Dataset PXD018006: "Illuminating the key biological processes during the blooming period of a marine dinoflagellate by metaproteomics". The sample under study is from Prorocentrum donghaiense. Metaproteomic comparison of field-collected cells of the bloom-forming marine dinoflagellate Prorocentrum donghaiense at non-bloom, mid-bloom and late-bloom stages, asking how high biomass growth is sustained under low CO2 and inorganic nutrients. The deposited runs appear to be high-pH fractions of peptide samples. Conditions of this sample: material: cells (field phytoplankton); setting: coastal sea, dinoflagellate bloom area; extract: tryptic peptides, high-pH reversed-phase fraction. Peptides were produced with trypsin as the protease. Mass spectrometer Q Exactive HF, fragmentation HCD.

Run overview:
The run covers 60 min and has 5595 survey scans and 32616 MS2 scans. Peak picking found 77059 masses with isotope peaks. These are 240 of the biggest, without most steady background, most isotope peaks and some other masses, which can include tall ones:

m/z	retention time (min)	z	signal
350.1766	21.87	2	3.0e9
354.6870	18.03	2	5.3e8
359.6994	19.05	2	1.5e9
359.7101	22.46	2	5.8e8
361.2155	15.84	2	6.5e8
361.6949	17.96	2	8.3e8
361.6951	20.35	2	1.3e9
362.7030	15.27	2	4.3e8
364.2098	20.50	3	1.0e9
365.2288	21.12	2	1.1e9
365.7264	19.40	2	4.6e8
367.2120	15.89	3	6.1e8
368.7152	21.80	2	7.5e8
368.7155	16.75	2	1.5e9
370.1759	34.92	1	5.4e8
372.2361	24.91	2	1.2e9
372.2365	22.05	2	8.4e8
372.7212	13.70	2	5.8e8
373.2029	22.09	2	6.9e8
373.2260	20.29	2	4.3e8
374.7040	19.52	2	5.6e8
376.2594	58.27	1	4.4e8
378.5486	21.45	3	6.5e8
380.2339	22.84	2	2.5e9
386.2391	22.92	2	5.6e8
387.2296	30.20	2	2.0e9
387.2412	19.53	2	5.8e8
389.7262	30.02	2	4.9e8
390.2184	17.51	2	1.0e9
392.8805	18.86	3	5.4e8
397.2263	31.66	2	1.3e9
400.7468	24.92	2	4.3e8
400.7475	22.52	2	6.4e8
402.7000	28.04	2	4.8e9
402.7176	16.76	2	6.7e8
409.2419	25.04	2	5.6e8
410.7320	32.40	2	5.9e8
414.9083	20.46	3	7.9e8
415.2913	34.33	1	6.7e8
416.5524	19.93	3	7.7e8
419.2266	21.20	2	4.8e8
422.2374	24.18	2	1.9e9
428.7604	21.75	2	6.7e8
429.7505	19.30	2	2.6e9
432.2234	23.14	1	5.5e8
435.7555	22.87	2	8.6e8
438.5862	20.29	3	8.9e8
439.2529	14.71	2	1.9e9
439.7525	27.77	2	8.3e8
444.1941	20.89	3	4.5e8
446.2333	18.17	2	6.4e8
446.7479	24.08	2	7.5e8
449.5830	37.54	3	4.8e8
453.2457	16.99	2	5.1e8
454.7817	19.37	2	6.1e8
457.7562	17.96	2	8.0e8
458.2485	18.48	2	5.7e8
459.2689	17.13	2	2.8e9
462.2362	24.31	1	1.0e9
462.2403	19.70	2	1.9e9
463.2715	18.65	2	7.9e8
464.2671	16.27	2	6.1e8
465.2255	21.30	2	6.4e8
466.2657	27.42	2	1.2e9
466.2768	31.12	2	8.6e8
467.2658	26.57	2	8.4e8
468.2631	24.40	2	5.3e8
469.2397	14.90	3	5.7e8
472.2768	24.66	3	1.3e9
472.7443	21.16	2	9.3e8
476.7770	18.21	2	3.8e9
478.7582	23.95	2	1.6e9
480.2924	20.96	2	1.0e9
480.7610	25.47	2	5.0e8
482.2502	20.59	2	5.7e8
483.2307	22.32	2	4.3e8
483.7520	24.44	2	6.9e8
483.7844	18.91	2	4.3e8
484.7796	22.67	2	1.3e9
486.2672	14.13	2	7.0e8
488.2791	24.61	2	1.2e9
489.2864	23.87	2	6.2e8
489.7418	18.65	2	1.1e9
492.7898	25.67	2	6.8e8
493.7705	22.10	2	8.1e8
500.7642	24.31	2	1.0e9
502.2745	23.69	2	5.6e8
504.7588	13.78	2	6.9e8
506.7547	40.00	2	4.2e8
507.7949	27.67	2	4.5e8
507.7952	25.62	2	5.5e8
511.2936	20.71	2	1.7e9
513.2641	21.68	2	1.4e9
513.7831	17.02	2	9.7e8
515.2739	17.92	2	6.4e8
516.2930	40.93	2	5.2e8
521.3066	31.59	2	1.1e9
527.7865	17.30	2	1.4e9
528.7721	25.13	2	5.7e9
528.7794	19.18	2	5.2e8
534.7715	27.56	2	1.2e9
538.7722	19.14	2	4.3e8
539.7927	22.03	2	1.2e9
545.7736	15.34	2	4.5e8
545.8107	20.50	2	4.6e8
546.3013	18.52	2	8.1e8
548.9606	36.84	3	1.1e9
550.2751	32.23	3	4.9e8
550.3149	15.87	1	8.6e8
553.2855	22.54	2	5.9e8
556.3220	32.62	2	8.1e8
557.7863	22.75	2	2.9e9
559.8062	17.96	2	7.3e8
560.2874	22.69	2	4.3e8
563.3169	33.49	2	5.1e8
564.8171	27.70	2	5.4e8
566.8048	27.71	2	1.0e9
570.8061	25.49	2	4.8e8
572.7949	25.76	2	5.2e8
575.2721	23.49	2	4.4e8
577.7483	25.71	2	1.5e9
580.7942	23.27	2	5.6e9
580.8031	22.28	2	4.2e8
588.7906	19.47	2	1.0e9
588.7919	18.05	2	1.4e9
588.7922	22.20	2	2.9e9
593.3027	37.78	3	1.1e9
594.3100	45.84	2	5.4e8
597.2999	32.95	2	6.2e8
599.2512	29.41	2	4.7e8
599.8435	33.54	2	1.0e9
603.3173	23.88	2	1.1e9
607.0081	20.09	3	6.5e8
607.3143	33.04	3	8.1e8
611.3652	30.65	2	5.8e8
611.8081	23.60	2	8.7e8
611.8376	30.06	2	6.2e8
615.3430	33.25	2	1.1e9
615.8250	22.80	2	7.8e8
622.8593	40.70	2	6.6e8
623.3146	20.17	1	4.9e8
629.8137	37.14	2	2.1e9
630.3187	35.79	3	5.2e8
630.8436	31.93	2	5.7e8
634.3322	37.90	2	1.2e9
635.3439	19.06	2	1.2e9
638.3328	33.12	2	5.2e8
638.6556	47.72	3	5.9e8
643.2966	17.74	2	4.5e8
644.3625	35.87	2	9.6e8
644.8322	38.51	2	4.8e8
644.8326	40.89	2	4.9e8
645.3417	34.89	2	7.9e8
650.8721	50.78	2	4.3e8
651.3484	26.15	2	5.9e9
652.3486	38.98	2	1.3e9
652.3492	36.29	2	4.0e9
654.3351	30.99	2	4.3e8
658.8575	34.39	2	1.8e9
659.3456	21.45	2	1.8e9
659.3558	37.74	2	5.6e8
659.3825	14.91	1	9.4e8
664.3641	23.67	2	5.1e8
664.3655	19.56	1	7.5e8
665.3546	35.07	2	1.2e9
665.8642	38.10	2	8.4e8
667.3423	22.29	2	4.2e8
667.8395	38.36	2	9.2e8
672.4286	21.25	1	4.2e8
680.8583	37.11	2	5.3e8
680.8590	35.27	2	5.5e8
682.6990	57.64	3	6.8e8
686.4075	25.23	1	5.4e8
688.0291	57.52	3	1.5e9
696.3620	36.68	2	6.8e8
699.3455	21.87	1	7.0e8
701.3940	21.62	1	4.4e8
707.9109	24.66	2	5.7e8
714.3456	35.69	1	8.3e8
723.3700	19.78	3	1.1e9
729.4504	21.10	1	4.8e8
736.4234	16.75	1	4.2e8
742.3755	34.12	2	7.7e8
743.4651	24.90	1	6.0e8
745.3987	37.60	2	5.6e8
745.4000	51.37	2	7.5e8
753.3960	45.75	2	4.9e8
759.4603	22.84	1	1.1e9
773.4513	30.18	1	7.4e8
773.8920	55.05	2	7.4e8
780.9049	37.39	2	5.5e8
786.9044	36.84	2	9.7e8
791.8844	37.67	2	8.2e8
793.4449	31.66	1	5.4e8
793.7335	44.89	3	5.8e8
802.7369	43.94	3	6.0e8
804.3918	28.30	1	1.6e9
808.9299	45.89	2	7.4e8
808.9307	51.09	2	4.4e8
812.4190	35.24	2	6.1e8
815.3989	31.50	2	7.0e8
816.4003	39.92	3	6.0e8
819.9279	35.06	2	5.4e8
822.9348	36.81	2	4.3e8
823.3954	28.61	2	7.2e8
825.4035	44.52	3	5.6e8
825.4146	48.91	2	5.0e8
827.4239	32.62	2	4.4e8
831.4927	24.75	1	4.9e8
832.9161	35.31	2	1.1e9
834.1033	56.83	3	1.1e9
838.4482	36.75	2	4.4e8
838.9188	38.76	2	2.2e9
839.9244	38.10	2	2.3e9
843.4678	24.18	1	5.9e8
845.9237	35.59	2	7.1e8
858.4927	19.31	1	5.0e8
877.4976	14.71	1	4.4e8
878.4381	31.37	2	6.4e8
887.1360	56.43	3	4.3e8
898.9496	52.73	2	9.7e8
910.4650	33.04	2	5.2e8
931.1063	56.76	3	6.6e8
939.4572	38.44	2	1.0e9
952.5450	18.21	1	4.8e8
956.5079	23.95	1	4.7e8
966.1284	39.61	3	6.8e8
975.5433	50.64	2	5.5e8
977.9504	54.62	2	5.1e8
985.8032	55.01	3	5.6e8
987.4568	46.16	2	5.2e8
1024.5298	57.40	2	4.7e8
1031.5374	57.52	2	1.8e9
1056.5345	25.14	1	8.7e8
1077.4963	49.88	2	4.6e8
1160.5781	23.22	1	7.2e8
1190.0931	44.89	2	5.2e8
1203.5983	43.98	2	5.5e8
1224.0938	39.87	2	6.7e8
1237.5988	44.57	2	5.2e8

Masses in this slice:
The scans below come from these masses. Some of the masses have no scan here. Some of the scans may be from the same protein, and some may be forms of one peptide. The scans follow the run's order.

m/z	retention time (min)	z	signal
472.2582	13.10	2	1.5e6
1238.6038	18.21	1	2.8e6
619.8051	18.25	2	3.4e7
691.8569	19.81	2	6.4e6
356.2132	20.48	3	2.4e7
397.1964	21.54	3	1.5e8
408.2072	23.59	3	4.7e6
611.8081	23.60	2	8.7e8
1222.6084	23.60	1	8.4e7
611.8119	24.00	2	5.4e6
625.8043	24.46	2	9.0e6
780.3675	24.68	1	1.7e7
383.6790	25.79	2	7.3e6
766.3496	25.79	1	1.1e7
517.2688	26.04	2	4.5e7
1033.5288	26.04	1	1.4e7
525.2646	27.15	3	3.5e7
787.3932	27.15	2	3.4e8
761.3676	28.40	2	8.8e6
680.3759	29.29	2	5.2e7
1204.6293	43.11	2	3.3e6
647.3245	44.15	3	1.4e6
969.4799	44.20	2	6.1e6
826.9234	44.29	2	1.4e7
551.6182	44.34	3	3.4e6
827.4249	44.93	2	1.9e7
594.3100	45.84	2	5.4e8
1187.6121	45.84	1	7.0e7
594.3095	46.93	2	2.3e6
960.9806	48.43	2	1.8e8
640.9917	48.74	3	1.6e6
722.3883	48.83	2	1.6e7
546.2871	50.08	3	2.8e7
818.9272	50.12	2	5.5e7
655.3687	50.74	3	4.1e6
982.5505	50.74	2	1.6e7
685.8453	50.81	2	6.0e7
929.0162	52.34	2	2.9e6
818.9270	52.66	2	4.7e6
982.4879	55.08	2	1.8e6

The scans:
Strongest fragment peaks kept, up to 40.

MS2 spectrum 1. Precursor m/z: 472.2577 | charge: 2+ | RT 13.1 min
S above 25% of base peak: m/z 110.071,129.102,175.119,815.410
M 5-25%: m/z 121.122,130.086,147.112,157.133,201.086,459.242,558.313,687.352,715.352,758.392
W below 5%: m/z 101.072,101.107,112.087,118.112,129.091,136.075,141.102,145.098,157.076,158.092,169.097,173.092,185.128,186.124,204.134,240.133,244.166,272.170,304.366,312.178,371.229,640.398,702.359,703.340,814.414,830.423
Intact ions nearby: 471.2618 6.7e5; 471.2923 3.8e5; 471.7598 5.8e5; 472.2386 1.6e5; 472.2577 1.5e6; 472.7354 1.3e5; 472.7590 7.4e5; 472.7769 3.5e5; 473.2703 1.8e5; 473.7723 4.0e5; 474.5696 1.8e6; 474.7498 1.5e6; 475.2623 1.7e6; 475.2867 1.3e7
Putative IDs:
1. KGAEVFHR [99%]
Assignments:
y(7)+: 815.410
y(1)+: 175.119
Imm-H: 110.071
y(4)+: 558.313
y(5)+: 687.352
y(6)+: 758.392
AE internal: 201.086
y(3)+: 459.242
Imm-R-NH3: 112.087
a(1)+: 101.107
b(2)-NH3+: 169.097
AE-CO internal: 173.092
y(2)+: 312.178
b(2)+: 186.124
y(1)-NH3+: 158.092
b(3)-NH3+: 240.133

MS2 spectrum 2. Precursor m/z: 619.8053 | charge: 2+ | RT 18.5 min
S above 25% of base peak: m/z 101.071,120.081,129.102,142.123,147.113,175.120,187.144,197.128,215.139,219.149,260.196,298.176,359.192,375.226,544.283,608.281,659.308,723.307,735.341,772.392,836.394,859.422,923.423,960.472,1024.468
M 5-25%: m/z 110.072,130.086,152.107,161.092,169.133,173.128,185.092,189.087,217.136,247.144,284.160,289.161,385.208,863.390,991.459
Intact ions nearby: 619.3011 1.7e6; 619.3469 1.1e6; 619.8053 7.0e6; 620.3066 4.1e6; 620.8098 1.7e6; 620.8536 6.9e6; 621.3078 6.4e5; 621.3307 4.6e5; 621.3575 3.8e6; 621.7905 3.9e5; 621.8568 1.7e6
Putative IDs:
1. LTTSIDQM[+15.9949]SAR [99%]
Assignments:
a(2)+: 187.144
y(6)+: 723.307
b(2)+: 215.139
y(9)-CH4SO+: 960.472
y(6)-CH4SO+: 659.308
y(9)+: 1024.468
b(2)-H2O+: 197.128
y(8)+: 923.423
y(7)+: 836.394
y(5)+: 608.281
y(1)+: 175.120
y(8)-CH4SO+: 859.422
Imm-Q: 101.071
y(5)-CH4SO+: 544.283
b(3)-H2O+: 298.176
y(7)-CH4SO+: 772.392
b(4)-H2O+: 385.208

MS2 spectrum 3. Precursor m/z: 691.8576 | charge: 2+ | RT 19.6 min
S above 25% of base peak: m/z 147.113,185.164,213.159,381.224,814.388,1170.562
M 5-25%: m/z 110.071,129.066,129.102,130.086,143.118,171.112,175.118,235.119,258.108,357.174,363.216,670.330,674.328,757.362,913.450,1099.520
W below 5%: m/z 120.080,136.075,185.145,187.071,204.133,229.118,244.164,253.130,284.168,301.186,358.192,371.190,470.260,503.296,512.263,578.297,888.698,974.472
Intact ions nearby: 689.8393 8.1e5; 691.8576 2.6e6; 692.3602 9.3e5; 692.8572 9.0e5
Putative IDs:
1. IVAGEVGSSAMPHK [99%]
Assignments:
a(2)+: 185.164
b(2)+: 213.159
y(3)+: 381.224
y(8)+: 814.388
y(12)+: 1170.562
y(1)+: 147.113
y(1)-H2O+: 129.102
y(9)+: 913.450
AGE internal: 258.108
PH internal: 235.119
y(11)+: 1099.520
VAGE internal: 357.174
Imm-H: 110.071
y(1)-NH3+: 130.086
AG internal: 129.066
y(3)-H2O+: 363.216
VA internal: 171.112
VA-CO internal: 143.118
y(7)+: 757.362
y(6)+: 670.330
b(5)+: 470.260
EV internal: 229.118
y(2)+: 284.168
y(4)+: 512.263
GE internal: 187.071

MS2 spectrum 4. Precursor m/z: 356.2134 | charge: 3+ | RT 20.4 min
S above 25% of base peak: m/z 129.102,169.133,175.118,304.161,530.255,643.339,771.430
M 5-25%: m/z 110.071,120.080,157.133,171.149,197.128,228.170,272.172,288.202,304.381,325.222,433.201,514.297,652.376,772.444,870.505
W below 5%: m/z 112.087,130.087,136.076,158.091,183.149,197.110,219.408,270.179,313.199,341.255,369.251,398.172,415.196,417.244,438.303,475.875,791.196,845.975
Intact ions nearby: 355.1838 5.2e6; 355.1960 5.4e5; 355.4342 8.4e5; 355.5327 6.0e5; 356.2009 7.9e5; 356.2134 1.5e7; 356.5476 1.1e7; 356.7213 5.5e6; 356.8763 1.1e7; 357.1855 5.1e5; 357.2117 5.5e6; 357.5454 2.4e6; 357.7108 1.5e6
Putative IDs:
1. VPVEKPLER [98%]
Assignments:
a(2)+: 169.133
y(1)+: 175.118
y(2)+: 304.161
y(6)+: 771.430
b(2)+: 197.128
y(4)+: 514.297
y(7)+: 870.505
y(3)+: 417.244
Imm-R-NH3: 112.087
y(1)-NH3+: 158.091

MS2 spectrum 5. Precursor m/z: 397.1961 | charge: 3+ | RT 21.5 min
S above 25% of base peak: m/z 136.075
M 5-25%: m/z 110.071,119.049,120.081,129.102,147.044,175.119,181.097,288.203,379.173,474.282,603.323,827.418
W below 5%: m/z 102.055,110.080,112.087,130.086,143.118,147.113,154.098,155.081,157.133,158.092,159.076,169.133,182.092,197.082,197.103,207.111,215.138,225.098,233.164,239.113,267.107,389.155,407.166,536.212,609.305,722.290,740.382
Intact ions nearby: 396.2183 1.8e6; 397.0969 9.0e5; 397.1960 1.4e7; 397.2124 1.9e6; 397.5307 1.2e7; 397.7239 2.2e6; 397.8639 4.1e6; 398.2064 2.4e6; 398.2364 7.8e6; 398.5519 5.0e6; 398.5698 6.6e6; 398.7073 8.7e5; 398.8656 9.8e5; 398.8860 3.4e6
Putative IDs:
1. YQASHEWLR [99%]
Assignments:
Imm-Y: 136.075
Imm-H: 110.071
y(1)+: 175.119
y(4)+: 603.323
y(3)+: 474.282
y(6)+: 827.418
y(2)+: 288.203
SH internal: 225.098
y(5)+: 740.382
y(1)-NH3+: 158.092
SH-CO internal: 197.103
Imm-E: 102.055
AS internal: 159.076
HE-CO internal: 239.113
HE internal: 267.107
Imm-R-NH3: 112.087

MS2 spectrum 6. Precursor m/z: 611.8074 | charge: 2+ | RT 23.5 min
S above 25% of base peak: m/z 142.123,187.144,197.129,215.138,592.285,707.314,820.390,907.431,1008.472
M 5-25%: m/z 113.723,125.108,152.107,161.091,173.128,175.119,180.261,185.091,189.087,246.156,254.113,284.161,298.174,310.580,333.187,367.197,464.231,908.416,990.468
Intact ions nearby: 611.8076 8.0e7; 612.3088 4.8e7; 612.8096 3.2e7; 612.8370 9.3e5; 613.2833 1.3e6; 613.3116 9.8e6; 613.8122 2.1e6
Compared with scan 2, the neutral mass is about 16.00 Da lighter. The peaks in common include scan 2's b(2)+ and y(1)+. Shifted by that mass: that scan's y(5)+ to 592.285, y(6)+ to 707.314, y(7)+ to 820.390, y(8)+ to 907.431, y(9)+ to 1008.472.
Putative IDs:
1. LTTSIDQMSAR [99%]
Assignments:
y(6)+: 707.314
y(5)+: 592.285
a(2)+: 187.144
y(9)+: 1008.472
y(8)+: 907.431
b(2)-H2O+: 197.129
y(7)+: 820.390
b(2)+: 215.138
y(1)+: 175.119
y(4)+: 464.231
TS internal: 189.087
b(3)-H2O+: 298.174
y(3)+: 333.187
TS-CO internal: 161.091
y(9)-H2O+: 990.468
y(2)+: 246.156

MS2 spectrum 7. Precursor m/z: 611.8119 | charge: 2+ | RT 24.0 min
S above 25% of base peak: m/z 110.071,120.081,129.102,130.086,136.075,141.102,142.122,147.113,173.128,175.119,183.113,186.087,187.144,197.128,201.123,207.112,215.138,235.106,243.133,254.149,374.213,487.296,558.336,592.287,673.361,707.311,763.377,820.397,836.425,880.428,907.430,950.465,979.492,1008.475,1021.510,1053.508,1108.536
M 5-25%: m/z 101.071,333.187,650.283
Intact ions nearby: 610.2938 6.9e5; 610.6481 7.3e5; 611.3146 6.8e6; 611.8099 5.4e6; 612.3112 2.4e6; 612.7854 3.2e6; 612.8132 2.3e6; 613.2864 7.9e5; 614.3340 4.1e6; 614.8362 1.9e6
Same precursor as scan 6. The peaks in common include that scan's b(2)+, y(1)+, y(3)+, y(5)+, y(6)+, y(7)+, y(8)+ and y(9)+.
Putative IDs:
1. LTTSIDQMSAR [90%]
Assignments:
y(1)+: 175.119
b(2)+: 215.138
y(6)+: 707.311
y(9)+: 1008.475
a(2)+: 187.144
y(8)+: 907.430
y(5)+: 592.287
b(2)-H2O+: 197.128
y(7)+: 820.397
Imm-Q: 101.071
y(3)+: 333.187

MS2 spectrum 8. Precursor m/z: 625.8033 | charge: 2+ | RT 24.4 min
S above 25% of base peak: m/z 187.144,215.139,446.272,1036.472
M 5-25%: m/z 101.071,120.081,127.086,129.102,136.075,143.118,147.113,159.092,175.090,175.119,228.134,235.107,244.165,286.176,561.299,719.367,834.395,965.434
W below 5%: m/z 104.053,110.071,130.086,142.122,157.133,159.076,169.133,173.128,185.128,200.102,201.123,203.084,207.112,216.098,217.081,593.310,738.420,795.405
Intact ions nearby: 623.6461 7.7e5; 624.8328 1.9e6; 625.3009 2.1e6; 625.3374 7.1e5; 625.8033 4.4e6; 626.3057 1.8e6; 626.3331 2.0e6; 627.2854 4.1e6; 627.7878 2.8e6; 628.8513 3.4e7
Putative IDs:
1. TIAMDGTDGLTR [99%]
Assignments:
a(2)+: 187.144
b(2)+: 215.139
y(4)+: 446.272
y(10)+: 1036.472
y(7)+: 719.367
y(8)+: 834.395
b(3)+: 286.176
y(1)+: 175.119
y(9)+: 965.434
AM-CO internal: 175.090
y(5)+: 561.299
IA-CO internal: 157.133
IA internal: 185.128
TD internal: 217.081
Imm-M: 104.053
AM internal: 203.084
GT internal: 159.076

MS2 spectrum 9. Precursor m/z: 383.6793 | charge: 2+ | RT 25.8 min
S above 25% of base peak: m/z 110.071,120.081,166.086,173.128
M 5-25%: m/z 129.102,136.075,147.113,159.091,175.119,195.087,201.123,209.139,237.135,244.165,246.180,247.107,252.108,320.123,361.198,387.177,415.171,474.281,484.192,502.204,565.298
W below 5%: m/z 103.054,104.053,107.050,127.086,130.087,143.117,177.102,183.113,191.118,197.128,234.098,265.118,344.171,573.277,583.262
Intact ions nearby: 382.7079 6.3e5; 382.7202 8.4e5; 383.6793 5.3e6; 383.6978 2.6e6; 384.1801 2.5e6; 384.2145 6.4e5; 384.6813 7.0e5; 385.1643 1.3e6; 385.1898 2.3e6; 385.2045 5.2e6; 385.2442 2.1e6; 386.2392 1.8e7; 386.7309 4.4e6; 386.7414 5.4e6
Putative IDs:
1. HGGYSVF [98%]
Assignments:
Imm-F: 120.081
y(1)+: 166.086
Imm-H: 110.071
b(5)-H2O+: 484.192
Imm-Y: 136.075
b(2)+: 195.087
b(5)+: 502.204
b(3)+: 252.108
b(4)+: 415.171
a(4)+: 387.177
b(3)-H2O+: 234.098
b(6)-H2O+: 583.262

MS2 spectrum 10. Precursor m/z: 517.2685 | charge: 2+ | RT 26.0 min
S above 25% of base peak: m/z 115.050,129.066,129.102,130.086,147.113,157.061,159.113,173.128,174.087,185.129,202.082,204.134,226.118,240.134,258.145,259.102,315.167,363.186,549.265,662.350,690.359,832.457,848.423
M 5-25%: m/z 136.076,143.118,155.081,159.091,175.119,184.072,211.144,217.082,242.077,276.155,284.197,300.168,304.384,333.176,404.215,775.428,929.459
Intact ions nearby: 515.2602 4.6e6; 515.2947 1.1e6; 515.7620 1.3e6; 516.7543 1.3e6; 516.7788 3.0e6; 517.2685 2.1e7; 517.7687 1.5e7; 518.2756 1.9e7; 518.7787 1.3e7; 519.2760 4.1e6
Putative IDs:
1. NSGIIWSEK [99%]
Assignments:
b(2)+: 202.082
y(5)+: 662.350
y(4)+: 549.265
a(2)+: 174.087
y(3)+: 363.186
y(1)+: 147.113
y(1)-H2O+: 129.102
b(3)+: 259.102
y(2)-H2O+: 258.145
y(7)+: 832.457
y(1)-NH3+: 130.086
b(3)-NH3+: 242.077
y(2)+: 276.155
Imm-W: 159.091
b(2)-H2O+: 184.072
GII internal: 284.197
IW internal: 300.168
SE internal: 217.082
y(6)+: 775.428

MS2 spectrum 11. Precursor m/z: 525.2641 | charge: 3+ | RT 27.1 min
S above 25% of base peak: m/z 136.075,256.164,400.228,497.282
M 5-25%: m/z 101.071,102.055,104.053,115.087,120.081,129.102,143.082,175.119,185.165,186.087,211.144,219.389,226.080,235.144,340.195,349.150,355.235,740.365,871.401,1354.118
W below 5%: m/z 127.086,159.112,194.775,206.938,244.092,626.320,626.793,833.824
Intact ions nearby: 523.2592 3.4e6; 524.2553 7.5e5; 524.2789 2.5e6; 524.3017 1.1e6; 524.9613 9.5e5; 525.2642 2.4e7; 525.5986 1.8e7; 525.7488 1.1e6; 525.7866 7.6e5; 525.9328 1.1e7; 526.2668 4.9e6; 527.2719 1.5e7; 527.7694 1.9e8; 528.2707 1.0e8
Putative IDs:
1. AALVYGQMNEPPGAR [99%]
Assignments:
y(5)+: 497.282
b(3)+: 256.164
Imm-Y: 136.075
y(4)+: 400.228
a(2)+: 115.087
Imm-M: 104.053
b(2)+: 143.082
y(1)+: 175.119
Imm-Q: 101.071
y(7)+: 740.365
Imm-E: 102.055
y(8)+: 871.401
YGQ internal: 349.150
GQ internal: 186.087
NE-H2O internal: 226.080
b(4)+: 355.235
NE internal: 244.092
y(6)+: 626.320

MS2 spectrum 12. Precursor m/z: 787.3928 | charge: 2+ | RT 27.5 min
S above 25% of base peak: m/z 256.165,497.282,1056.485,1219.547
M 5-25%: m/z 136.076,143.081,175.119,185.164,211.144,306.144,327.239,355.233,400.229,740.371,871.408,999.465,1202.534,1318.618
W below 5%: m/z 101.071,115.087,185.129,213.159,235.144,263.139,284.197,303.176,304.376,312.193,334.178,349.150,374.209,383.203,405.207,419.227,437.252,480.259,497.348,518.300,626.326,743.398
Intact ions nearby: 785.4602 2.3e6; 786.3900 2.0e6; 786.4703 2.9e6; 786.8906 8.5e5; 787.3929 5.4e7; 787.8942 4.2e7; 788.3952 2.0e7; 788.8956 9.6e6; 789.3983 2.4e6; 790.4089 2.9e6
Same neutral mass as scan 11, at another charge and at about the same time. Shared peaks include scan 11's b(3)+, b(4)+, y(1)+, y(4)+, y(5)+, y(6)+, y(7)+ and y(8)+.
Putative IDs:
1. AALVYGQMNEPPGAR [99%]
Assignments:
b(3)+: 256.165
y(5)+: 497.282
y(11)+: 1219.547
y(10)+: 1056.485
y(8)+: 871.408
b(4)+: 355.233
b(2)+: 143.081
y(7)+: 740.371
a(4)+: 327.239
LV-CO internal: 185.164
Imm-Y: 136.076
y(1)+: 175.119
y(12)+: 1318.618
y(4)+: 400.229
y(9)+: 999.465
y(11)-NH3+: 1202.534
y(5)-NH3+: 480.259
Imm-Q: 101.071
VY internal: 263.139
YGQ internal: 349.150
a(2)+: 115.087
y(6)+: 626.326
ALV internal: 284.197
LV internal: 213.159
VY-CO internal: 235.144
b(5)+: 518.300
y(3)+: 303.176
y(4)-NH3+: 383.203
AL internal: 185.129

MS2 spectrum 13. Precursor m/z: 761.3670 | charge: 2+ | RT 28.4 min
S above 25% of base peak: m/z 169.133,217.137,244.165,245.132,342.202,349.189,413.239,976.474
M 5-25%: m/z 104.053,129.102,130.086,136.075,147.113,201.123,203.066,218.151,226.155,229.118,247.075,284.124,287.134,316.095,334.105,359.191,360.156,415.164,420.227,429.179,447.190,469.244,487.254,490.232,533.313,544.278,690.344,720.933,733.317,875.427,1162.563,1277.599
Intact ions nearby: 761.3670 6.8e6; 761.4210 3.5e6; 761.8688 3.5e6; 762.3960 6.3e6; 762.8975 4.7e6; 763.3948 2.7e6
Putative IDs:
1. IMDSVTGQTVMDPK [99%]
Assignments:
y(2)+: 244.165
a(2)+: 217.137
y(9)+: 976.474
b(2)+: 245.132
y(8)+: 875.427
y(1)-H2O+: 129.102
VT internal: 201.123
y(1)+: 147.113
y(12)+: 1277.599
b(4)-H2O+: 429.179
MDS-H2O internal: 316.095
b(3)+: 360.156
b(4)+: 447.190
y(2)-H2O+: 226.155
y(4)+: 490.232
Imm-M: 104.053
MDS internal: 334.105
TGQ internal: 287.134
y(3)+: 359.191
MD internal: 247.075
DS internal: 203.066
y(6)+: 690.344
y(1)-NH3+: 130.086

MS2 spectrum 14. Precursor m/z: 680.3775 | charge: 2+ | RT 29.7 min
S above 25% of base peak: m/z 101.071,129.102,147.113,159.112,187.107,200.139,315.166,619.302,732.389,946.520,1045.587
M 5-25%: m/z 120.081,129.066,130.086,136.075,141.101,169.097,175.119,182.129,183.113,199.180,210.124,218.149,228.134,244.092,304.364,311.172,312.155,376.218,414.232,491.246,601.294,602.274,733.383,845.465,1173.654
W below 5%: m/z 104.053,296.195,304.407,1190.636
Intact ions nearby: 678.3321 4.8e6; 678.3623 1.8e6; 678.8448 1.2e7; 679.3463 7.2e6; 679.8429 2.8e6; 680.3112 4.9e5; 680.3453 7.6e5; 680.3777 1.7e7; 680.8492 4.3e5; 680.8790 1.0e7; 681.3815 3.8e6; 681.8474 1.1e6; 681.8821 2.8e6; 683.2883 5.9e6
Putative IDs:
1. SVQVTLIQDSAAK [99%]
Assignments:
a(2)+: 159.112
Imm-Q: 101.071
b(3)+: 315.166
y(9)+: 946.520
b(2)+: 187.107
y(7)+: 732.389
y(1)-H2O+: 129.102
y(2)-H2O+: 200.139
y(6)+: 619.302
y(1)+: 147.113
y(10)+: 1045.587
VQ internal: 228.134
y(4)+: 376.218
y(8)+: 845.465
y(1)-NH3+: 130.086
y(5)+: 491.246
y(6)-NH3+: 602.274
b(2)-H2O+: 169.097
y(2)+: 218.149
QD internal: 244.092
y(11)+: 1173.654
b(4)+: 414.232
y(6)-H2O+: 601.294

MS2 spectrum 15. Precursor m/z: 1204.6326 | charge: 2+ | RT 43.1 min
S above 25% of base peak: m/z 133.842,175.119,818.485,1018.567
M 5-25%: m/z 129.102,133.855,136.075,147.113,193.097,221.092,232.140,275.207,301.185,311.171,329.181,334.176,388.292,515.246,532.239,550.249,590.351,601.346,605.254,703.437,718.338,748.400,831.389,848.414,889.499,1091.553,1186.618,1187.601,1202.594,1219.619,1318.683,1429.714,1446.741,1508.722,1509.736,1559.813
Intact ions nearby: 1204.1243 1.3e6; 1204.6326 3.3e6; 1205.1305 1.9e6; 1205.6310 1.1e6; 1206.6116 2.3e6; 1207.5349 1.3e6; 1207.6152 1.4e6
Putative IDs:
1. GYLTDLNALQVQSDADISDIKK via the M+1 peak [90%]
Assignments:
y(1)-H2O+: 129.102
y(12)+: 1318.683
y(5)+: 590.351
b(2)+: 221.092
b(3)+: 334.176
y(6)+: 703.437
Imm-Y: 136.075
y(2)+: 275.207
y(10)+: 1091.553
y(3)+: 388.292
y(13)+: 1446.741
y(11)-NH3+: 1202.594
y(14)+: 1559.813
y(11)+: 1219.619
y(8)+: 889.499
y(13)-NH3+: 1429.714
a(2)+: 193.097
b(8)+: 848.414
b(8)-NH3+: 831.389
y(1)+: 147.113
b(5)-H2O+: 532.239
b(5)+: 550.249

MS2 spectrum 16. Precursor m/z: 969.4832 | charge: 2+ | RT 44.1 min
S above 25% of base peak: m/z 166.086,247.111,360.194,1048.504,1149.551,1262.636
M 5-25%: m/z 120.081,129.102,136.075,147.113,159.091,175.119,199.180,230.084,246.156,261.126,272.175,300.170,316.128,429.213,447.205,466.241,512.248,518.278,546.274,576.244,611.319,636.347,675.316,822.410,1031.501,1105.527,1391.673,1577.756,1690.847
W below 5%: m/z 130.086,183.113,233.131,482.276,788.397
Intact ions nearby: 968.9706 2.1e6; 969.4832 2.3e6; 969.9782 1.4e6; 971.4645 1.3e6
Putative IDs:
1. VM[+15.9949]IWELTPEGEAVGYAR via the M+1 peak [99%]
Assignments:
y(10)+: 1048.504
b(2)+: 247.111
y(11)+: 1149.551
b(3)+: 360.194
y(12)+: 1262.636
y(13)+: 1391.673
IWE internal: 429.213
y(1)+: 175.119
y(14)+: 1577.756
y(8)+: 822.410
y(4)+: 466.241
Imm-W: 159.091
WE internal: 316.128
IW internal: 300.170
Imm-Y: 136.075
b(4)+: 546.274
y(6)+: 636.347
b(5)+: 675.316
M[+15.9949]IWE internal: 576.244
b(5)-CH4SO+: 611.319
y(15)+: 1690.847
M[+15.9949]I internal: 261.126
M[+15.9949]IW internal: 447.205
y(2)+: 246.156
IW-CO internal: 272.175
a(4)+: 518.278
M[+15.9949]I-CO internal: 233.131
b(4)-CH4SO+: 482.276
b(2)-CH4SO+: 183.113
b(6)+: 788.397

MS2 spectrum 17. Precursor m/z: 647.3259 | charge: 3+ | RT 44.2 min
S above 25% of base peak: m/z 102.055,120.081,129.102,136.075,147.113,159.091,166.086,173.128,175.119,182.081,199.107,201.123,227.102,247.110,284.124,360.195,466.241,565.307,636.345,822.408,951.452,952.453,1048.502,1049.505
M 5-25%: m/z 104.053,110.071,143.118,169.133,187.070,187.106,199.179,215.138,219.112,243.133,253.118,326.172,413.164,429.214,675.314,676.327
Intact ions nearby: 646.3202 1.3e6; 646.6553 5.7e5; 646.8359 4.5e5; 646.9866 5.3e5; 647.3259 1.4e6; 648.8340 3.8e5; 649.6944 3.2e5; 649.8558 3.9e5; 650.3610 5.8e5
Putative IDs:
1. VM[+15.9949]IWELTPEGEAVGYAR via the M+3 peak [99%]
Assignments:
Imm-Y: 136.075
y(8)+: 822.408
y(4)+: 466.241
y(1)+: 175.119
PE internal: 227.102
TP internal: 199.107
y(10)+ iso1: 1049.505
y(6)+: 636.345
b(2)+: 247.110
y(5)+: 565.307
y(10)+: 1048.502
Imm-W: 159.091
y(9)+ iso1: 952.453
Imm-E: 102.055
PEG internal: 284.124
b(3)+: 360.195
y(9)+: 951.452
EL internal: 243.133
PEGE internal: 413.164
LT internal: 215.138
IWE internal: 429.214
Imm-M: 104.053
EG internal: 187.070
b(5)+: 675.314

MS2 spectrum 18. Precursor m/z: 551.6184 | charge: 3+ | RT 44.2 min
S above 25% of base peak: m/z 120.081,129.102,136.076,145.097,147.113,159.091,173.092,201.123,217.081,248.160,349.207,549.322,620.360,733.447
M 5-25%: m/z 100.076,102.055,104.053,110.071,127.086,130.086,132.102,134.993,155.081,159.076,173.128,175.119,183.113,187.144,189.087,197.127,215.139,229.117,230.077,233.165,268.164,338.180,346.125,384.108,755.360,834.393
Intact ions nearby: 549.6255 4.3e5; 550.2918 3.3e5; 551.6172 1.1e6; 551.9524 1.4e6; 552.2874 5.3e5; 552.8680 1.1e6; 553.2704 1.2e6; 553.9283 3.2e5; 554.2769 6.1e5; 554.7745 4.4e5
Putative IDs:
1. ATISEEAAM[+15.9949]IASLTTK [90%]
Assignments:
y(6)+: 620.360
y(1)-H2O+: 129.102
y(7)+: 733.447
y(1)+: 147.113
b(2)+: 173.092
y(5)+: 549.322
a(2)+: 145.097
y(3)+: 349.207
y(2)+: 248.160
y(1)-NH3+: 130.086
b(3)-H2O+: 268.164
Imm-E: 102.055
b(2)-H2O+: 155.081
SEE internal: 346.125
Imm-M: 104.053
b(8)-H2O+: 755.360

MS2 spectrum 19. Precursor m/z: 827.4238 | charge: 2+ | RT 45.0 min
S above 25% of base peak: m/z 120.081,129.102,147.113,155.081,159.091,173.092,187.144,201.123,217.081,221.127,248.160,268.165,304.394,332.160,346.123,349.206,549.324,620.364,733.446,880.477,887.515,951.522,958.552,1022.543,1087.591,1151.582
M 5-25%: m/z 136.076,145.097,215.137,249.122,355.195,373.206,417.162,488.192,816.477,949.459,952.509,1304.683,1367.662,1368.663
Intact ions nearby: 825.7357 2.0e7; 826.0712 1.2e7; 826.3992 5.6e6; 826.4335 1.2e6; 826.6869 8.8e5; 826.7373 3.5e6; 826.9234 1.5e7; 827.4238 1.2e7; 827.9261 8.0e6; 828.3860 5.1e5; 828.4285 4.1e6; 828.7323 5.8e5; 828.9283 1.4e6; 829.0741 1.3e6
Putative IDs:
1. ATISEEAAM[+15.9949]IASLTTK via the M+1 peak [99%]
Assignments:
b(3)-H2O+: 268.165
b(2)+: 173.092
y(6)+: 620.364
y(9)+: 951.522
y(3)+: 349.206
y(5)+: 549.324
y(1)+: 147.113
y(9)-CH4SO+: 887.515
SE internal: 217.081
y(10)-CH4SO+: 958.552
IS internal: 201.123
y(11)+: 1151.582
y(11)-CH4SO+: 1087.591
y(10)+: 1022.543
y(7)+: 733.446
AM[+15.9949]I internal: 332.160
TI-CO internal: 187.144
y(1)-H2O+: 129.102
b(2)-H2O+: 155.081
y(8)+: 880.477
SEE internal: 346.123
y(2)+: 248.160
b(4)+: 373.206
b(4)-H2O+: 355.195
a(2)+: 145.097
SEEA internal: 417.162
TI internal: 215.137
y(8)-CH4SO+: 816.477
y(13)+ iso1: 1368.663
y(13)+: 1367.662

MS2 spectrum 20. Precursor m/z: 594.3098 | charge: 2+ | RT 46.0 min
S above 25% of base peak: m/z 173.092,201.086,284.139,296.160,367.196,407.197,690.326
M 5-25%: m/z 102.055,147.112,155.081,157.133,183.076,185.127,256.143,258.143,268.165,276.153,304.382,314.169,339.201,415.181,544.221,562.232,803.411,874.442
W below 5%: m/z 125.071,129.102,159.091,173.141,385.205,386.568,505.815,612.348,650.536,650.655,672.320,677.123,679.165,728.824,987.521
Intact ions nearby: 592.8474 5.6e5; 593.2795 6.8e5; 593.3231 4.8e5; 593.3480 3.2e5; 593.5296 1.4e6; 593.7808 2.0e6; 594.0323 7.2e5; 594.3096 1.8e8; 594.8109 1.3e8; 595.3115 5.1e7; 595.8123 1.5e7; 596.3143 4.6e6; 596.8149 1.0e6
Putative IDs:
1. EALALPWMEK [99%]
Assignments:
y(5)+: 690.326
b(3)-H2O+: 296.160
b(2)+: 201.086
a(2)+: 173.092
PW internal: 284.139
b(4)-H2O+: 367.196
y(3)+: 407.197
y(6)+: 803.411
AL internal: 185.127
b(2)-H2O+: 183.076
PWM internal: 415.181
y(7)+: 874.442
AL-CO internal: 157.133
PWME internal: 544.221
b(3)+: 314.169
PW-CO internal: 256.143
y(1)+: 147.112
y(2)-H2O+: 258.143
a(1)+: 102.055
y(2)+: 276.153
y(8)+: 987.521
Imm-W: 159.091
b(4)+: 385.205
y(1)-H2O+: 129.102
y(5)-H2O+: 672.320

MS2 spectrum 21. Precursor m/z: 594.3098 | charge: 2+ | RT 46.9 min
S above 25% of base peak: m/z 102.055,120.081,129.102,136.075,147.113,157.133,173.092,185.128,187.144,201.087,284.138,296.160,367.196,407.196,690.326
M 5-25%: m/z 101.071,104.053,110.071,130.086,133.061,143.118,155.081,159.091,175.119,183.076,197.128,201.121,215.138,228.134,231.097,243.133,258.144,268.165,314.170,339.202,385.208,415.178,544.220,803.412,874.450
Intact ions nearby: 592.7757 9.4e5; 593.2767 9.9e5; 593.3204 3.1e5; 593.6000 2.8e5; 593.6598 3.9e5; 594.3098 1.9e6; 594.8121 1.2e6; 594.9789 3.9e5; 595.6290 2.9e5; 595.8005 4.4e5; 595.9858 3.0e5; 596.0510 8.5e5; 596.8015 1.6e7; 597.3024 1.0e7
Same precursor as scan 20. The peaks in common include scan 20's b(2)+, b(3)+, b(4)+, y(1)+, y(3)+, y(5)+, y(6)+ and y(7)+.
Putative IDs:
1. EALALPWMEK [99%]
Assignments:
y(5)+: 690.326
b(3)-H2O+: 296.160
b(2)+: 201.087
PW internal: 284.138
a(2)+: 173.092
y(1)-H2O+: 129.102
AL internal: 185.128
y(1)+: 147.113
b(4)-H2O+: 367.196
AL-CO internal: 157.133
y(3)+: 407.196
a(1)+: 102.055
b(3)+: 314.170
y(6)+: 803.412
b(2)-H2O+: 183.076
y(7)+: 874.450
Imm-W: 159.091
y(1)-NH3+: 130.086
PWME internal: 544.220
PWM internal: 415.178
Imm-M: 104.053
y(2)-H2O+: 258.144
b(4)+: 385.208

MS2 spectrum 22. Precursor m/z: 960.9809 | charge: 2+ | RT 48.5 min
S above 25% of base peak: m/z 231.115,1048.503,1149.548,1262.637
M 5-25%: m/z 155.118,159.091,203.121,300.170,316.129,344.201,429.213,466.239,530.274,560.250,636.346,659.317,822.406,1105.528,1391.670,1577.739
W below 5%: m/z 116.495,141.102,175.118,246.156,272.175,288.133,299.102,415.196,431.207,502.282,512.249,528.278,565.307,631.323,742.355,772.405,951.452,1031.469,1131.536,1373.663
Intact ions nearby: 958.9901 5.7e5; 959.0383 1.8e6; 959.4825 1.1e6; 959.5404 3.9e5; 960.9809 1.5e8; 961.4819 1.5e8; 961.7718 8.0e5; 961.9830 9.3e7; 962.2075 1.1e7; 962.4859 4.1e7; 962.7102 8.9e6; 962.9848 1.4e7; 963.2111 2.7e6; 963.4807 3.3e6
Putative IDs:
1. VMIWELTPEGEAVGYAR [99%]
Assignments:
y(10)+: 1048.503
y(11)+: 1149.548
b(2)+: 231.115
y(12)+: 1262.637
WE internal: 316.129
Imm-W: 159.091
a(2)+: 203.121
y(13)+: 1391.670
IWE internal: 429.213
y(8)+: 822.406
b(3)+: 344.201
IW internal: 300.170
y(4)+: 466.239
b(4)+: 530.274
MIWE internal: 560.250
y(14)+: 1577.739
y(6)+: 636.346
b(5)+: 659.317
IW-CO internal: 272.175
y(1)+: 175.118
y(9)+: 951.452
a(4)+: 502.282
y(2)+: 246.156
y(10)-NH3+: 1031.469
y(5)+: 565.307
MIW internal: 431.207
y(13)-H2O+: 1373.663
b(6)+: 772.405
WE-CO internal: 288.133
y(11)-H2O+: 1131.536
a(5)+: 631.323

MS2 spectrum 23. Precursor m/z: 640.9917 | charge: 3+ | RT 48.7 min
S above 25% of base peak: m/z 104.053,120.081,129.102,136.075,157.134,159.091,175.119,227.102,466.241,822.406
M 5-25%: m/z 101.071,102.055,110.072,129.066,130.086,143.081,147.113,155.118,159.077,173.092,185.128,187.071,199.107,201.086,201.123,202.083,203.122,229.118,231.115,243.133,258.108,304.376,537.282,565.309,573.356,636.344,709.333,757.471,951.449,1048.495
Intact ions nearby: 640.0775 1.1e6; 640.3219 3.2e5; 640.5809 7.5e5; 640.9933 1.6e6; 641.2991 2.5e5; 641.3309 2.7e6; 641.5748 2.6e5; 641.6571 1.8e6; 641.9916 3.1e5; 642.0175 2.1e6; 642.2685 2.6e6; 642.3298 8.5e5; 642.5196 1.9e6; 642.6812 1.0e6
The same neutral mass as scan 22, in a different charge state and at about the same time. The peaks in common include that scan's b(2)+, y(1)+, y(4)+, y(5)+, y(6)+, y(8)+, y(9)+ and y(10)+.
Putative IDs:
1. VMIWELTPEGEAVGYAR [99%]
Assignments:
Imm-Y: 136.075
y(4)+: 466.241
Imm-W: 159.091
Imm-M: 104.053
y(1)+: 175.119
y(8)+: 822.406
b(2)+: 231.115
Imm-E: 102.055
y(6)+: 636.344
y(5)+: 565.309
y(9)+: 951.449
y(10)+: 1048.495
a(2)+: 203.122
GEA internal: 258.108

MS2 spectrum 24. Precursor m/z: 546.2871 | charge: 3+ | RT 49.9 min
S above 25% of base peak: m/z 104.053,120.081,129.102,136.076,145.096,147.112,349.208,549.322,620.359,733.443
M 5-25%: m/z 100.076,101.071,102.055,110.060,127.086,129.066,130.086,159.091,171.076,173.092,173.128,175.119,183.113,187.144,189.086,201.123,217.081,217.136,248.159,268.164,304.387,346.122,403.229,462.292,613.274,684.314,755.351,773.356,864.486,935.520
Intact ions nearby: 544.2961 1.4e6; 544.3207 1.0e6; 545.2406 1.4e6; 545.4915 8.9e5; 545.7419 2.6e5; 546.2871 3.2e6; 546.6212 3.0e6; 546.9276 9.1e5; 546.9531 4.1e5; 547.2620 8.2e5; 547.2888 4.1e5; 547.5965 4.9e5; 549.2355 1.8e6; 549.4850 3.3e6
Relative to scan 18, this peptide measures about 15.99 Da lighter. The peaks in common include scan 18's b(2)+, y(1)+, y(2)+, y(3)+, y(5)+, y(6)+ and y(7)+.
Putative IDs:
1. ATISEEAAMIASLTTK [99%]
Assignments:
y(6)+: 620.359
Imm-M: 104.053
y(7)+: 733.443
y(5)+: 549.322
y(3)+: 349.208
y(1)-H2O+: 129.102
y(1)+: 147.112
a(2)+: 145.096
b(2)+: 173.092
IS internal: 201.123
y(2)+: 248.159
SE internal: 217.081
b(7)-H2O+: 684.314
SE-CO internal: 189.086
b(8)-H2O+: 755.351
y(8)+: 864.486
y(1)-NH3+: 130.086
b(3)-H2O+: 268.164
y(4)+: 462.292
Imm-E: 102.055
b(6)-H2O+: 613.274
IS-H2O internal: 183.113
IS-CO internal: 173.128
SEE internal: 346.122
y(9)+: 935.520
b(8)+: 773.356

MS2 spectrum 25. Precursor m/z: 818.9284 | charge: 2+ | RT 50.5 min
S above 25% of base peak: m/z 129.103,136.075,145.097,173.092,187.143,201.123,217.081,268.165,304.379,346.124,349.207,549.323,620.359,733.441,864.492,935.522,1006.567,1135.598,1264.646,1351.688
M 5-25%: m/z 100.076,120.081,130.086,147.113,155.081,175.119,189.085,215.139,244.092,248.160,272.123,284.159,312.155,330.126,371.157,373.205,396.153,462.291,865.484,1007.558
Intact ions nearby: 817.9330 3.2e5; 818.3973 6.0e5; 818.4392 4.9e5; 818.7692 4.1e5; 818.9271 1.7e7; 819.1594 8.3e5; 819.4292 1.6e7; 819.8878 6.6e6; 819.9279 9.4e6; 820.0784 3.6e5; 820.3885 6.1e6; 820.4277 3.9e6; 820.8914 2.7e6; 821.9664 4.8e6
The same neutral mass as scan 24, at another charge. Recurring here: that scan's y(2)+, y(3)+, y(4)+, y(5)+, y(6)+, y(7)+, y(8)+ and y(9)+.
Putative IDs:
1. ATISEEAAMIASLTTK [99%]
Assignments:
b(3)-H2O+: 268.165
y(6)+: 620.359
y(13)+: 1351.688
y(9)+: 935.522
y(10)+: 1006.567
b(2)+: 173.092
y(8)+: 864.492
y(11)+: 1135.598
y(5)+: 549.323
y(7)+: 733.441
y(3)+: 349.207
SEE internal: 346.124
IS internal: 201.123
a(2)+: 145.097
y(1)-H2O+: 129.103
SE internal: 217.081
y(12)+: 1264.646
TI-CO internal: 187.143
y(1)+: 147.113
y(2)+: 248.160
y(4)+: 462.291
b(2)-H2O+: 155.081
TI internal: 215.139
y(1)-NH3+: 130.086
SE-CO internal: 189.085
b(4)+: 373.205
EAA internal: 272.123

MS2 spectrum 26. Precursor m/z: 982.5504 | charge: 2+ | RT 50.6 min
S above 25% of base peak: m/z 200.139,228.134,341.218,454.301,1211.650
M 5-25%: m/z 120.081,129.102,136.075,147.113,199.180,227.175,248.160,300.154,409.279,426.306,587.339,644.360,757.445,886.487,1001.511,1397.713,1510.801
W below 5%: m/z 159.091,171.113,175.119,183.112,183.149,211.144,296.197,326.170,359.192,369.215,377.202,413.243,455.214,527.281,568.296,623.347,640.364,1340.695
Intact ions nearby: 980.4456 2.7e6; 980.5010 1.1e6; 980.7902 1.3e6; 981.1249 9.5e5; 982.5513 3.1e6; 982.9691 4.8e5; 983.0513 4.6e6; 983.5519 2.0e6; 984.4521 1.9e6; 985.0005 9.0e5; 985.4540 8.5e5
Putative IDs:
1. IINIIGEPIDELGPIETK [99%]
Assignments:
b(3)+: 341.218
IN internal: 228.134
b(4)+: 454.301
y(11)+: 1211.650
IN-CO internal: 200.139
b(2)+: 227.175
y(6)+: 644.360
y(13)+: 1397.713
a(2)+: 199.180
a(4)+: 426.306
y(5)+: 587.339
y(14)+: 1510.801
y(7)+: 757.445
y(1)-H2O+: 129.102
y(2)+: 248.160
y(8)+: 886.487
y(1)+: 147.113
IGE internal: 300.154
y(9)+: 1001.511
y(3)-H2O+: 359.192
PI-CO internal: 183.149
y(3)+: 377.202
PID internal: 326.170
EPID internal: 455.214
IG internal: 171.113
PI internal: 211.144
y(12)+: 1340.695
PIDEL internal: 568.296

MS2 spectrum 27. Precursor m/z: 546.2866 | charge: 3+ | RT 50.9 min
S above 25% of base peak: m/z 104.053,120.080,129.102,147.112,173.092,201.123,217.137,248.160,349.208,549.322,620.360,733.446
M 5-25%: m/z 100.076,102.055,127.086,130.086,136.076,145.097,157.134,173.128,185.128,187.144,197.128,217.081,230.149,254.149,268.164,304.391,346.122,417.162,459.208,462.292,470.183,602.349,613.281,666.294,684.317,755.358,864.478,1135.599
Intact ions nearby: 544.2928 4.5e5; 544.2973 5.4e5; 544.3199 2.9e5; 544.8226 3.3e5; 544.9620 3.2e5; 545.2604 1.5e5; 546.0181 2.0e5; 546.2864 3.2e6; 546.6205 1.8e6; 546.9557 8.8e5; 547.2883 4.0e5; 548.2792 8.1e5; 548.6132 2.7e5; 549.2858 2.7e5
The same precursor as scan 24. Recurring here: scan 24's y(1)+, y(2)+, y(3)+, y(4)+, y(5)+, y(6)+, y(7)+ and y(8)+.
Putative IDs:
1. ATISEEAAMIASLTTK [99%]
Assignments:
y(6)+: 620.360
Imm-M: 104.053
y(7)+: 733.446
y(5)+: 549.322
b(2)+: 173.092
y(3)+: 349.208
y(1)-H2O+: 129.102
y(2)+: 248.160
IS internal: 201.123
y(1)+: 147.112
SE internal: 217.081
a(2)+: 145.097
Imm-E: 102.055
y(8)+: 864.478
IA-CO internal: 157.134
b(3)-H2O+: 268.164
y(1)-NH3+: 130.086
SEE internal: 346.122
b(8)-H2O+: 755.358
b(6)-H2O+: 613.281
y(2)-H2O+: 230.149
b(7)-H2O+: 684.317
IA internal: 185.128
SEEA internal: 417.162
y(4)+: 462.292
ISEE internal: 459.208
y(6)-H2O+: 602.349
IS-CO internal: 173.128
y(11)+: 1135.599

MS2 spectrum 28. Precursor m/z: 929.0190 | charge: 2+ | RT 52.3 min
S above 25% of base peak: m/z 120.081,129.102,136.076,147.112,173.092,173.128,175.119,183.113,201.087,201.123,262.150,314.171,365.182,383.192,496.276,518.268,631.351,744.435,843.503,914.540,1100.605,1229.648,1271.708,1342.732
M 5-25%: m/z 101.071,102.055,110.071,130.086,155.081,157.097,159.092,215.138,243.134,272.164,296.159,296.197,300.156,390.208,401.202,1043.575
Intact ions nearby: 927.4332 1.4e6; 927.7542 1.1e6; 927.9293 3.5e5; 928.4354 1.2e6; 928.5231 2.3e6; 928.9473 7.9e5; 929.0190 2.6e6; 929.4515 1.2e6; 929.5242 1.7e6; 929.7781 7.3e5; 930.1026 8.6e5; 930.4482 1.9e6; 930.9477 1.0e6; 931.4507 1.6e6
Putative IDs:
1. EALSILEGEAVLLQQSR via the M+1 peak [90%]
Assignments:
y(10)+: 1100.605
b(4)-H2O+: 383.192
y(11)+: 1229.648
y(12)+: 1342.732
b(2)+: 201.087
y(6)+: 744.435
LS internal: 201.123
y(8)+: 914.540
y(1)+: 175.119
y(5)+: 631.351
y(4)+: 518.268
b(5)-H2O+: 496.276
y(7)+: 843.503
b(3)+: 314.171
LS-CO internal: 173.128
LS-H2O internal: 183.113
a(2)+: 173.092
y(2)+: 262.150
LE internal: 243.134
b(4)+: 401.202
y(9)+: 1043.575
Imm-Q: 101.071
LE-CO internal: 215.138
b(3)-H2O+: 296.159
y(3)+: 390.208
a(1)+: 102.055
LEG internal: 300.156

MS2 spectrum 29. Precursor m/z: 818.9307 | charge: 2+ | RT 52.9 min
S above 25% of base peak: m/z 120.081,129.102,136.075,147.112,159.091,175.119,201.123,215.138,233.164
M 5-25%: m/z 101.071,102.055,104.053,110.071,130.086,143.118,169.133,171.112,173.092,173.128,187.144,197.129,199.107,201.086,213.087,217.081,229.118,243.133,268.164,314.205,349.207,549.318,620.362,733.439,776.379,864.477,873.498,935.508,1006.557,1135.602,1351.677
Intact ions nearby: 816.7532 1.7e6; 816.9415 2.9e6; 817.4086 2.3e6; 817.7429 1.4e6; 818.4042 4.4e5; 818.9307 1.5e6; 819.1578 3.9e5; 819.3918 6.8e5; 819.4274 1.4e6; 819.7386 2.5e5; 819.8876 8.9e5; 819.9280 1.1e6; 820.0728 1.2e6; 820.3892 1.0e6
The same precursor as scan 25, but 2 min later. The peaks in common include scan 25's y(5)+, y(6)+, y(7)+, y(8)+, y(9)+, y(10)+, y(11)+ and y(13)+.
Putative IDs:
1. ATISEEAAMIASLTTK [99%]
Assignments:
y(1)-H2O+: 129.102
y(1)+: 147.112
b(3)-H2O+: 268.164
b(2)+: 173.092
y(9)+: 935.508
Imm-E: 102.055
y(6)+: 620.362
y(10)+: 1006.557
y(8)+: 864.477
y(1)-NH3+: 130.086
y(11)+: 1135.602
y(13)+: 1351.677
y(5)+: 549.318
Imm-M: 104.053
y(7)+: 733.439
y(3)+: 349.207

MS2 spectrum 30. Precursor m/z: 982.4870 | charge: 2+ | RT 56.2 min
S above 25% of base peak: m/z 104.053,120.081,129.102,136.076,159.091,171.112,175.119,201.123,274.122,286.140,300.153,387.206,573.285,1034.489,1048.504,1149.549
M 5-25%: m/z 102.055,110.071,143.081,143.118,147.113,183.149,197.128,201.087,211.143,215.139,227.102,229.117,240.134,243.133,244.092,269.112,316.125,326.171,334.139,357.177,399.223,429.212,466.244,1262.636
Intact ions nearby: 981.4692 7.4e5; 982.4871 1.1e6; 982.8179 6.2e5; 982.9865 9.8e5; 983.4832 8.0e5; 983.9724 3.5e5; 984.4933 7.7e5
Against scan 23, the neutral mass is about 43.01 Da heavier. Recurring here: scan 23's y(1)+, y(4)+ and y(10)+. Moved by the same mass: scan 23's b(2)+ to 274.122.
Putative IDs:
1. [+43.0058]-VMIWELTPEGEAVGYAR [85%]
2. none of these [15%]
Assignments:
b(2)+: 274.122
y(10)+: 1048.504
b(3)+: 387.206
Imm-Y: 136.076
y(1)+: 175.119
Imm-M: 104.053
y(11)+: 1149.549
AV internal: 171.112
Imm-W: 159.091
b(4)+: 573.285
EAV internal: 300.153
AV-CO internal: 143.118
LT internal: 215.139
y(12)+: 1262.636
EL internal: 243.133
PE internal: 227.102
IWE internal: 429.212
LT-H2O internal: 197.128
GEAV internal: 357.177
Imm-E: 102.055
b(1)+: 143.081
EA internal: 201.087
y(4)+: 466.244

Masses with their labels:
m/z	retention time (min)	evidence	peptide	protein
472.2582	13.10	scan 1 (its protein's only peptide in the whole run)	KGAEVFHR	PUB domain-containing protein (A0ABN9SJN9) (rests on one peptide)
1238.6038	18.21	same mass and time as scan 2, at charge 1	LTTSIDQM[+15.9949]SAR	Uncharacterized protein (A0ABN9T626)
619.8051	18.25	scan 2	LTTSIDQM[+15.9949]SAR	Uncharacterized protein (A0ABN9T626)
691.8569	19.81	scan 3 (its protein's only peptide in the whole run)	IVAGEVGSSAMPHK	Adenylosuccinate lyase (A0ABN9YFJ4) (rests on one peptide)
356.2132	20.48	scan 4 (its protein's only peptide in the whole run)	VPVEKPLER	RanBP2-type domain-containing protein (A0ABN9PXE5) (rests on one peptide)
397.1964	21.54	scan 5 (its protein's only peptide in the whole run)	YQASHEWLR	Lipoyl-binding domain-containing protein (A0ABN9QDN6) (rests on one peptide)
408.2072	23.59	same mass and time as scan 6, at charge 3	LTTSIDQMSAR	Uncharacterized protein (A0ABN9T626)
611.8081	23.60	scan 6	LTTSIDQMSAR	Uncharacterized protein (A0ABN9T626)
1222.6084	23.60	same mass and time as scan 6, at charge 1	LTTSIDQMSAR	Uncharacterized protein (A0ABN9T626)
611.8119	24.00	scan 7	LTTSIDQMSAR	Uncharacterized protein (A0ABN9T626)
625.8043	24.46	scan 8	TIAMDGTDGLTR	ATP synthase subunit beta (A0ABN9W8K3)
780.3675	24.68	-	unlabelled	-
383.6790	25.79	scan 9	HGGYSVF	ATP synthase subunit beta (A0ABN9W8K3)
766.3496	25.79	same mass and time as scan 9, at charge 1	HGGYSVF	ATP synthase subunit beta (A0ABN9W8K3)
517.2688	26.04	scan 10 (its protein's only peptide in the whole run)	NSGIIWSEK	Cytochrome c domain-containing protein (A0ABN9UZB4) (rests on one peptide)
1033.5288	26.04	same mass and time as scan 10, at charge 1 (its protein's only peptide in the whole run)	NSGIIWSEK	Cytochrome c domain-containing protein (A0ABN9UZB4) (rests on one peptide)
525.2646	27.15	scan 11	AALVYGQMNEPPGAR	ATP synthase subunit beta (A0ABN9W8K3)
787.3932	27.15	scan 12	AALVYGQMNEPPGAR	ATP synthase subunit beta (A0ABN9W8K3)
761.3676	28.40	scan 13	IMDSVTGQTVMDPK	PRP1 splicing factor N-terminal domain-containing protein (A0ABN9SMP7)
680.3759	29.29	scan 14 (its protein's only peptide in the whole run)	SVQVTLIQDSAAK	NAD(P)-binding domain-containing protein (A0ABN9T9J2) (rests on one peptide)
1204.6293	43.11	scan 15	GYLTDLNALQVQSDADISDIKK via the M+1 peak	PRP1 splicing factor N-terminal domain-containing protein (A0ABN9SMP7)
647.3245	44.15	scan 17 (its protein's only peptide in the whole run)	VM[+15.9949]IWELTPEGEAVGYAR via the M+3 peak	Guanine nucleotide-binding protein subunit beta-like protein (A0ABN9Q397) (rests on one peptide)
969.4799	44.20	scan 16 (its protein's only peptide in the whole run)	VM[+15.9949]IWELTPEGEAVGYAR via the M+1 peak	Guanine nucleotide-binding protein subunit beta-like protein (A0ABN9Q397) (rests on one peptide)
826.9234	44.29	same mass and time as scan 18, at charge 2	ATISEEAAM[+15.9949]IASLTTK	Uncharacterized protein (A0ABN9T626)
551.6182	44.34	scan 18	ATISEEAAM[+15.9949]IASLTTK	Uncharacterized protein (A0ABN9T626)
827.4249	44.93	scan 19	ATISEEAAM[+15.9949]IASLTTK via the M+1 peak	Uncharacterized protein (A0ABN9T626)
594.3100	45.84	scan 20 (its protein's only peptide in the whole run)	EALALPWMEK	PSI-J (A0ABN9XPZ3) (rests on one peptide)
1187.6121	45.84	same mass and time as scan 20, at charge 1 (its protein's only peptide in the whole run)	EALALPWMEK	PSI-J (A0ABN9XPZ3) (rests on one peptide)
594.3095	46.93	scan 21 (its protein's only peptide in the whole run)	EALALPWMEK	PSI-J (A0ABN9XPZ3) (rests on one peptide)
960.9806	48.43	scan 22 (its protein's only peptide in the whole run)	VMIWELTPEGEAVGYAR	Guanine nucleotide-binding protein subunit beta-like protein (A0ABN9Q397) (rests on one peptide)
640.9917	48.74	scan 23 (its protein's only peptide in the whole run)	VMIWELTPEGEAVGYAR	Guanine nucleotide-binding protein subunit beta-like protein (A0ABN9Q397) (rests on one peptide)
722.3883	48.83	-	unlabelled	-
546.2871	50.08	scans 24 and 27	ATISEEAAMIASLTTK	Uncharacterized protein (A0ABN9T626)
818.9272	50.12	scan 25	ATISEEAAMIASLTTK	Uncharacterized protein (A0ABN9T626)
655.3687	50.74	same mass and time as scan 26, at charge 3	IINIIGEPIDELGPIETK	ATP synthase subunit beta (A0ABN9W8K3)
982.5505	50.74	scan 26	IINIIGEPIDELGPIETK	ATP synthase subunit beta (A0ABN9W8K3)
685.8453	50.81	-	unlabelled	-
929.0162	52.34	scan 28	EALSILEGEAVLLQQSR via the M+1 peak	Uncharacterized protein (A0ABN9T626)
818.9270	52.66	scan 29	ATISEEAAMIASLTTK	Uncharacterized protein (A0ABN9T626)
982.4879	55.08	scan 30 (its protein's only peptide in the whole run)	[+43.0058]-VMIWELTPEGEAVGYAR	Guanine nucleotide-binding protein subunit beta-like protein (A0ABN9Q397) (rests on one peptide)

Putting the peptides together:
- Scans 2, 6, 7, 18, 19, 24, 25, 27, 28 and 29: 3 peptides of Uncharacterized protein (PCOR1329_LOCUS35755, A0ABN9T626, Prorocentrum cordatum). These scans cover residues 63-78, 433-443 and 633-649 of its 662 residues.
- Scans 8, 9, 11, 12 and 26: 4 peptides of ATP synthase subunit beta (PCOR1329_LOCUS64406, A0ABN9W8K3, Prorocentrum cordatum). These scans cover residues 128-139, 162-179, 245-251 and 284-298 of its 548 residues.
- Scans 13 and 15: 2 peptides of PRP1 splicing factor N-terminal domain-containing protein (PCOR1329_LOCUS30901, A0ABN9SMP7, Prorocentrum cordatum). These scans cover residues 377-412 of its 1181 residues.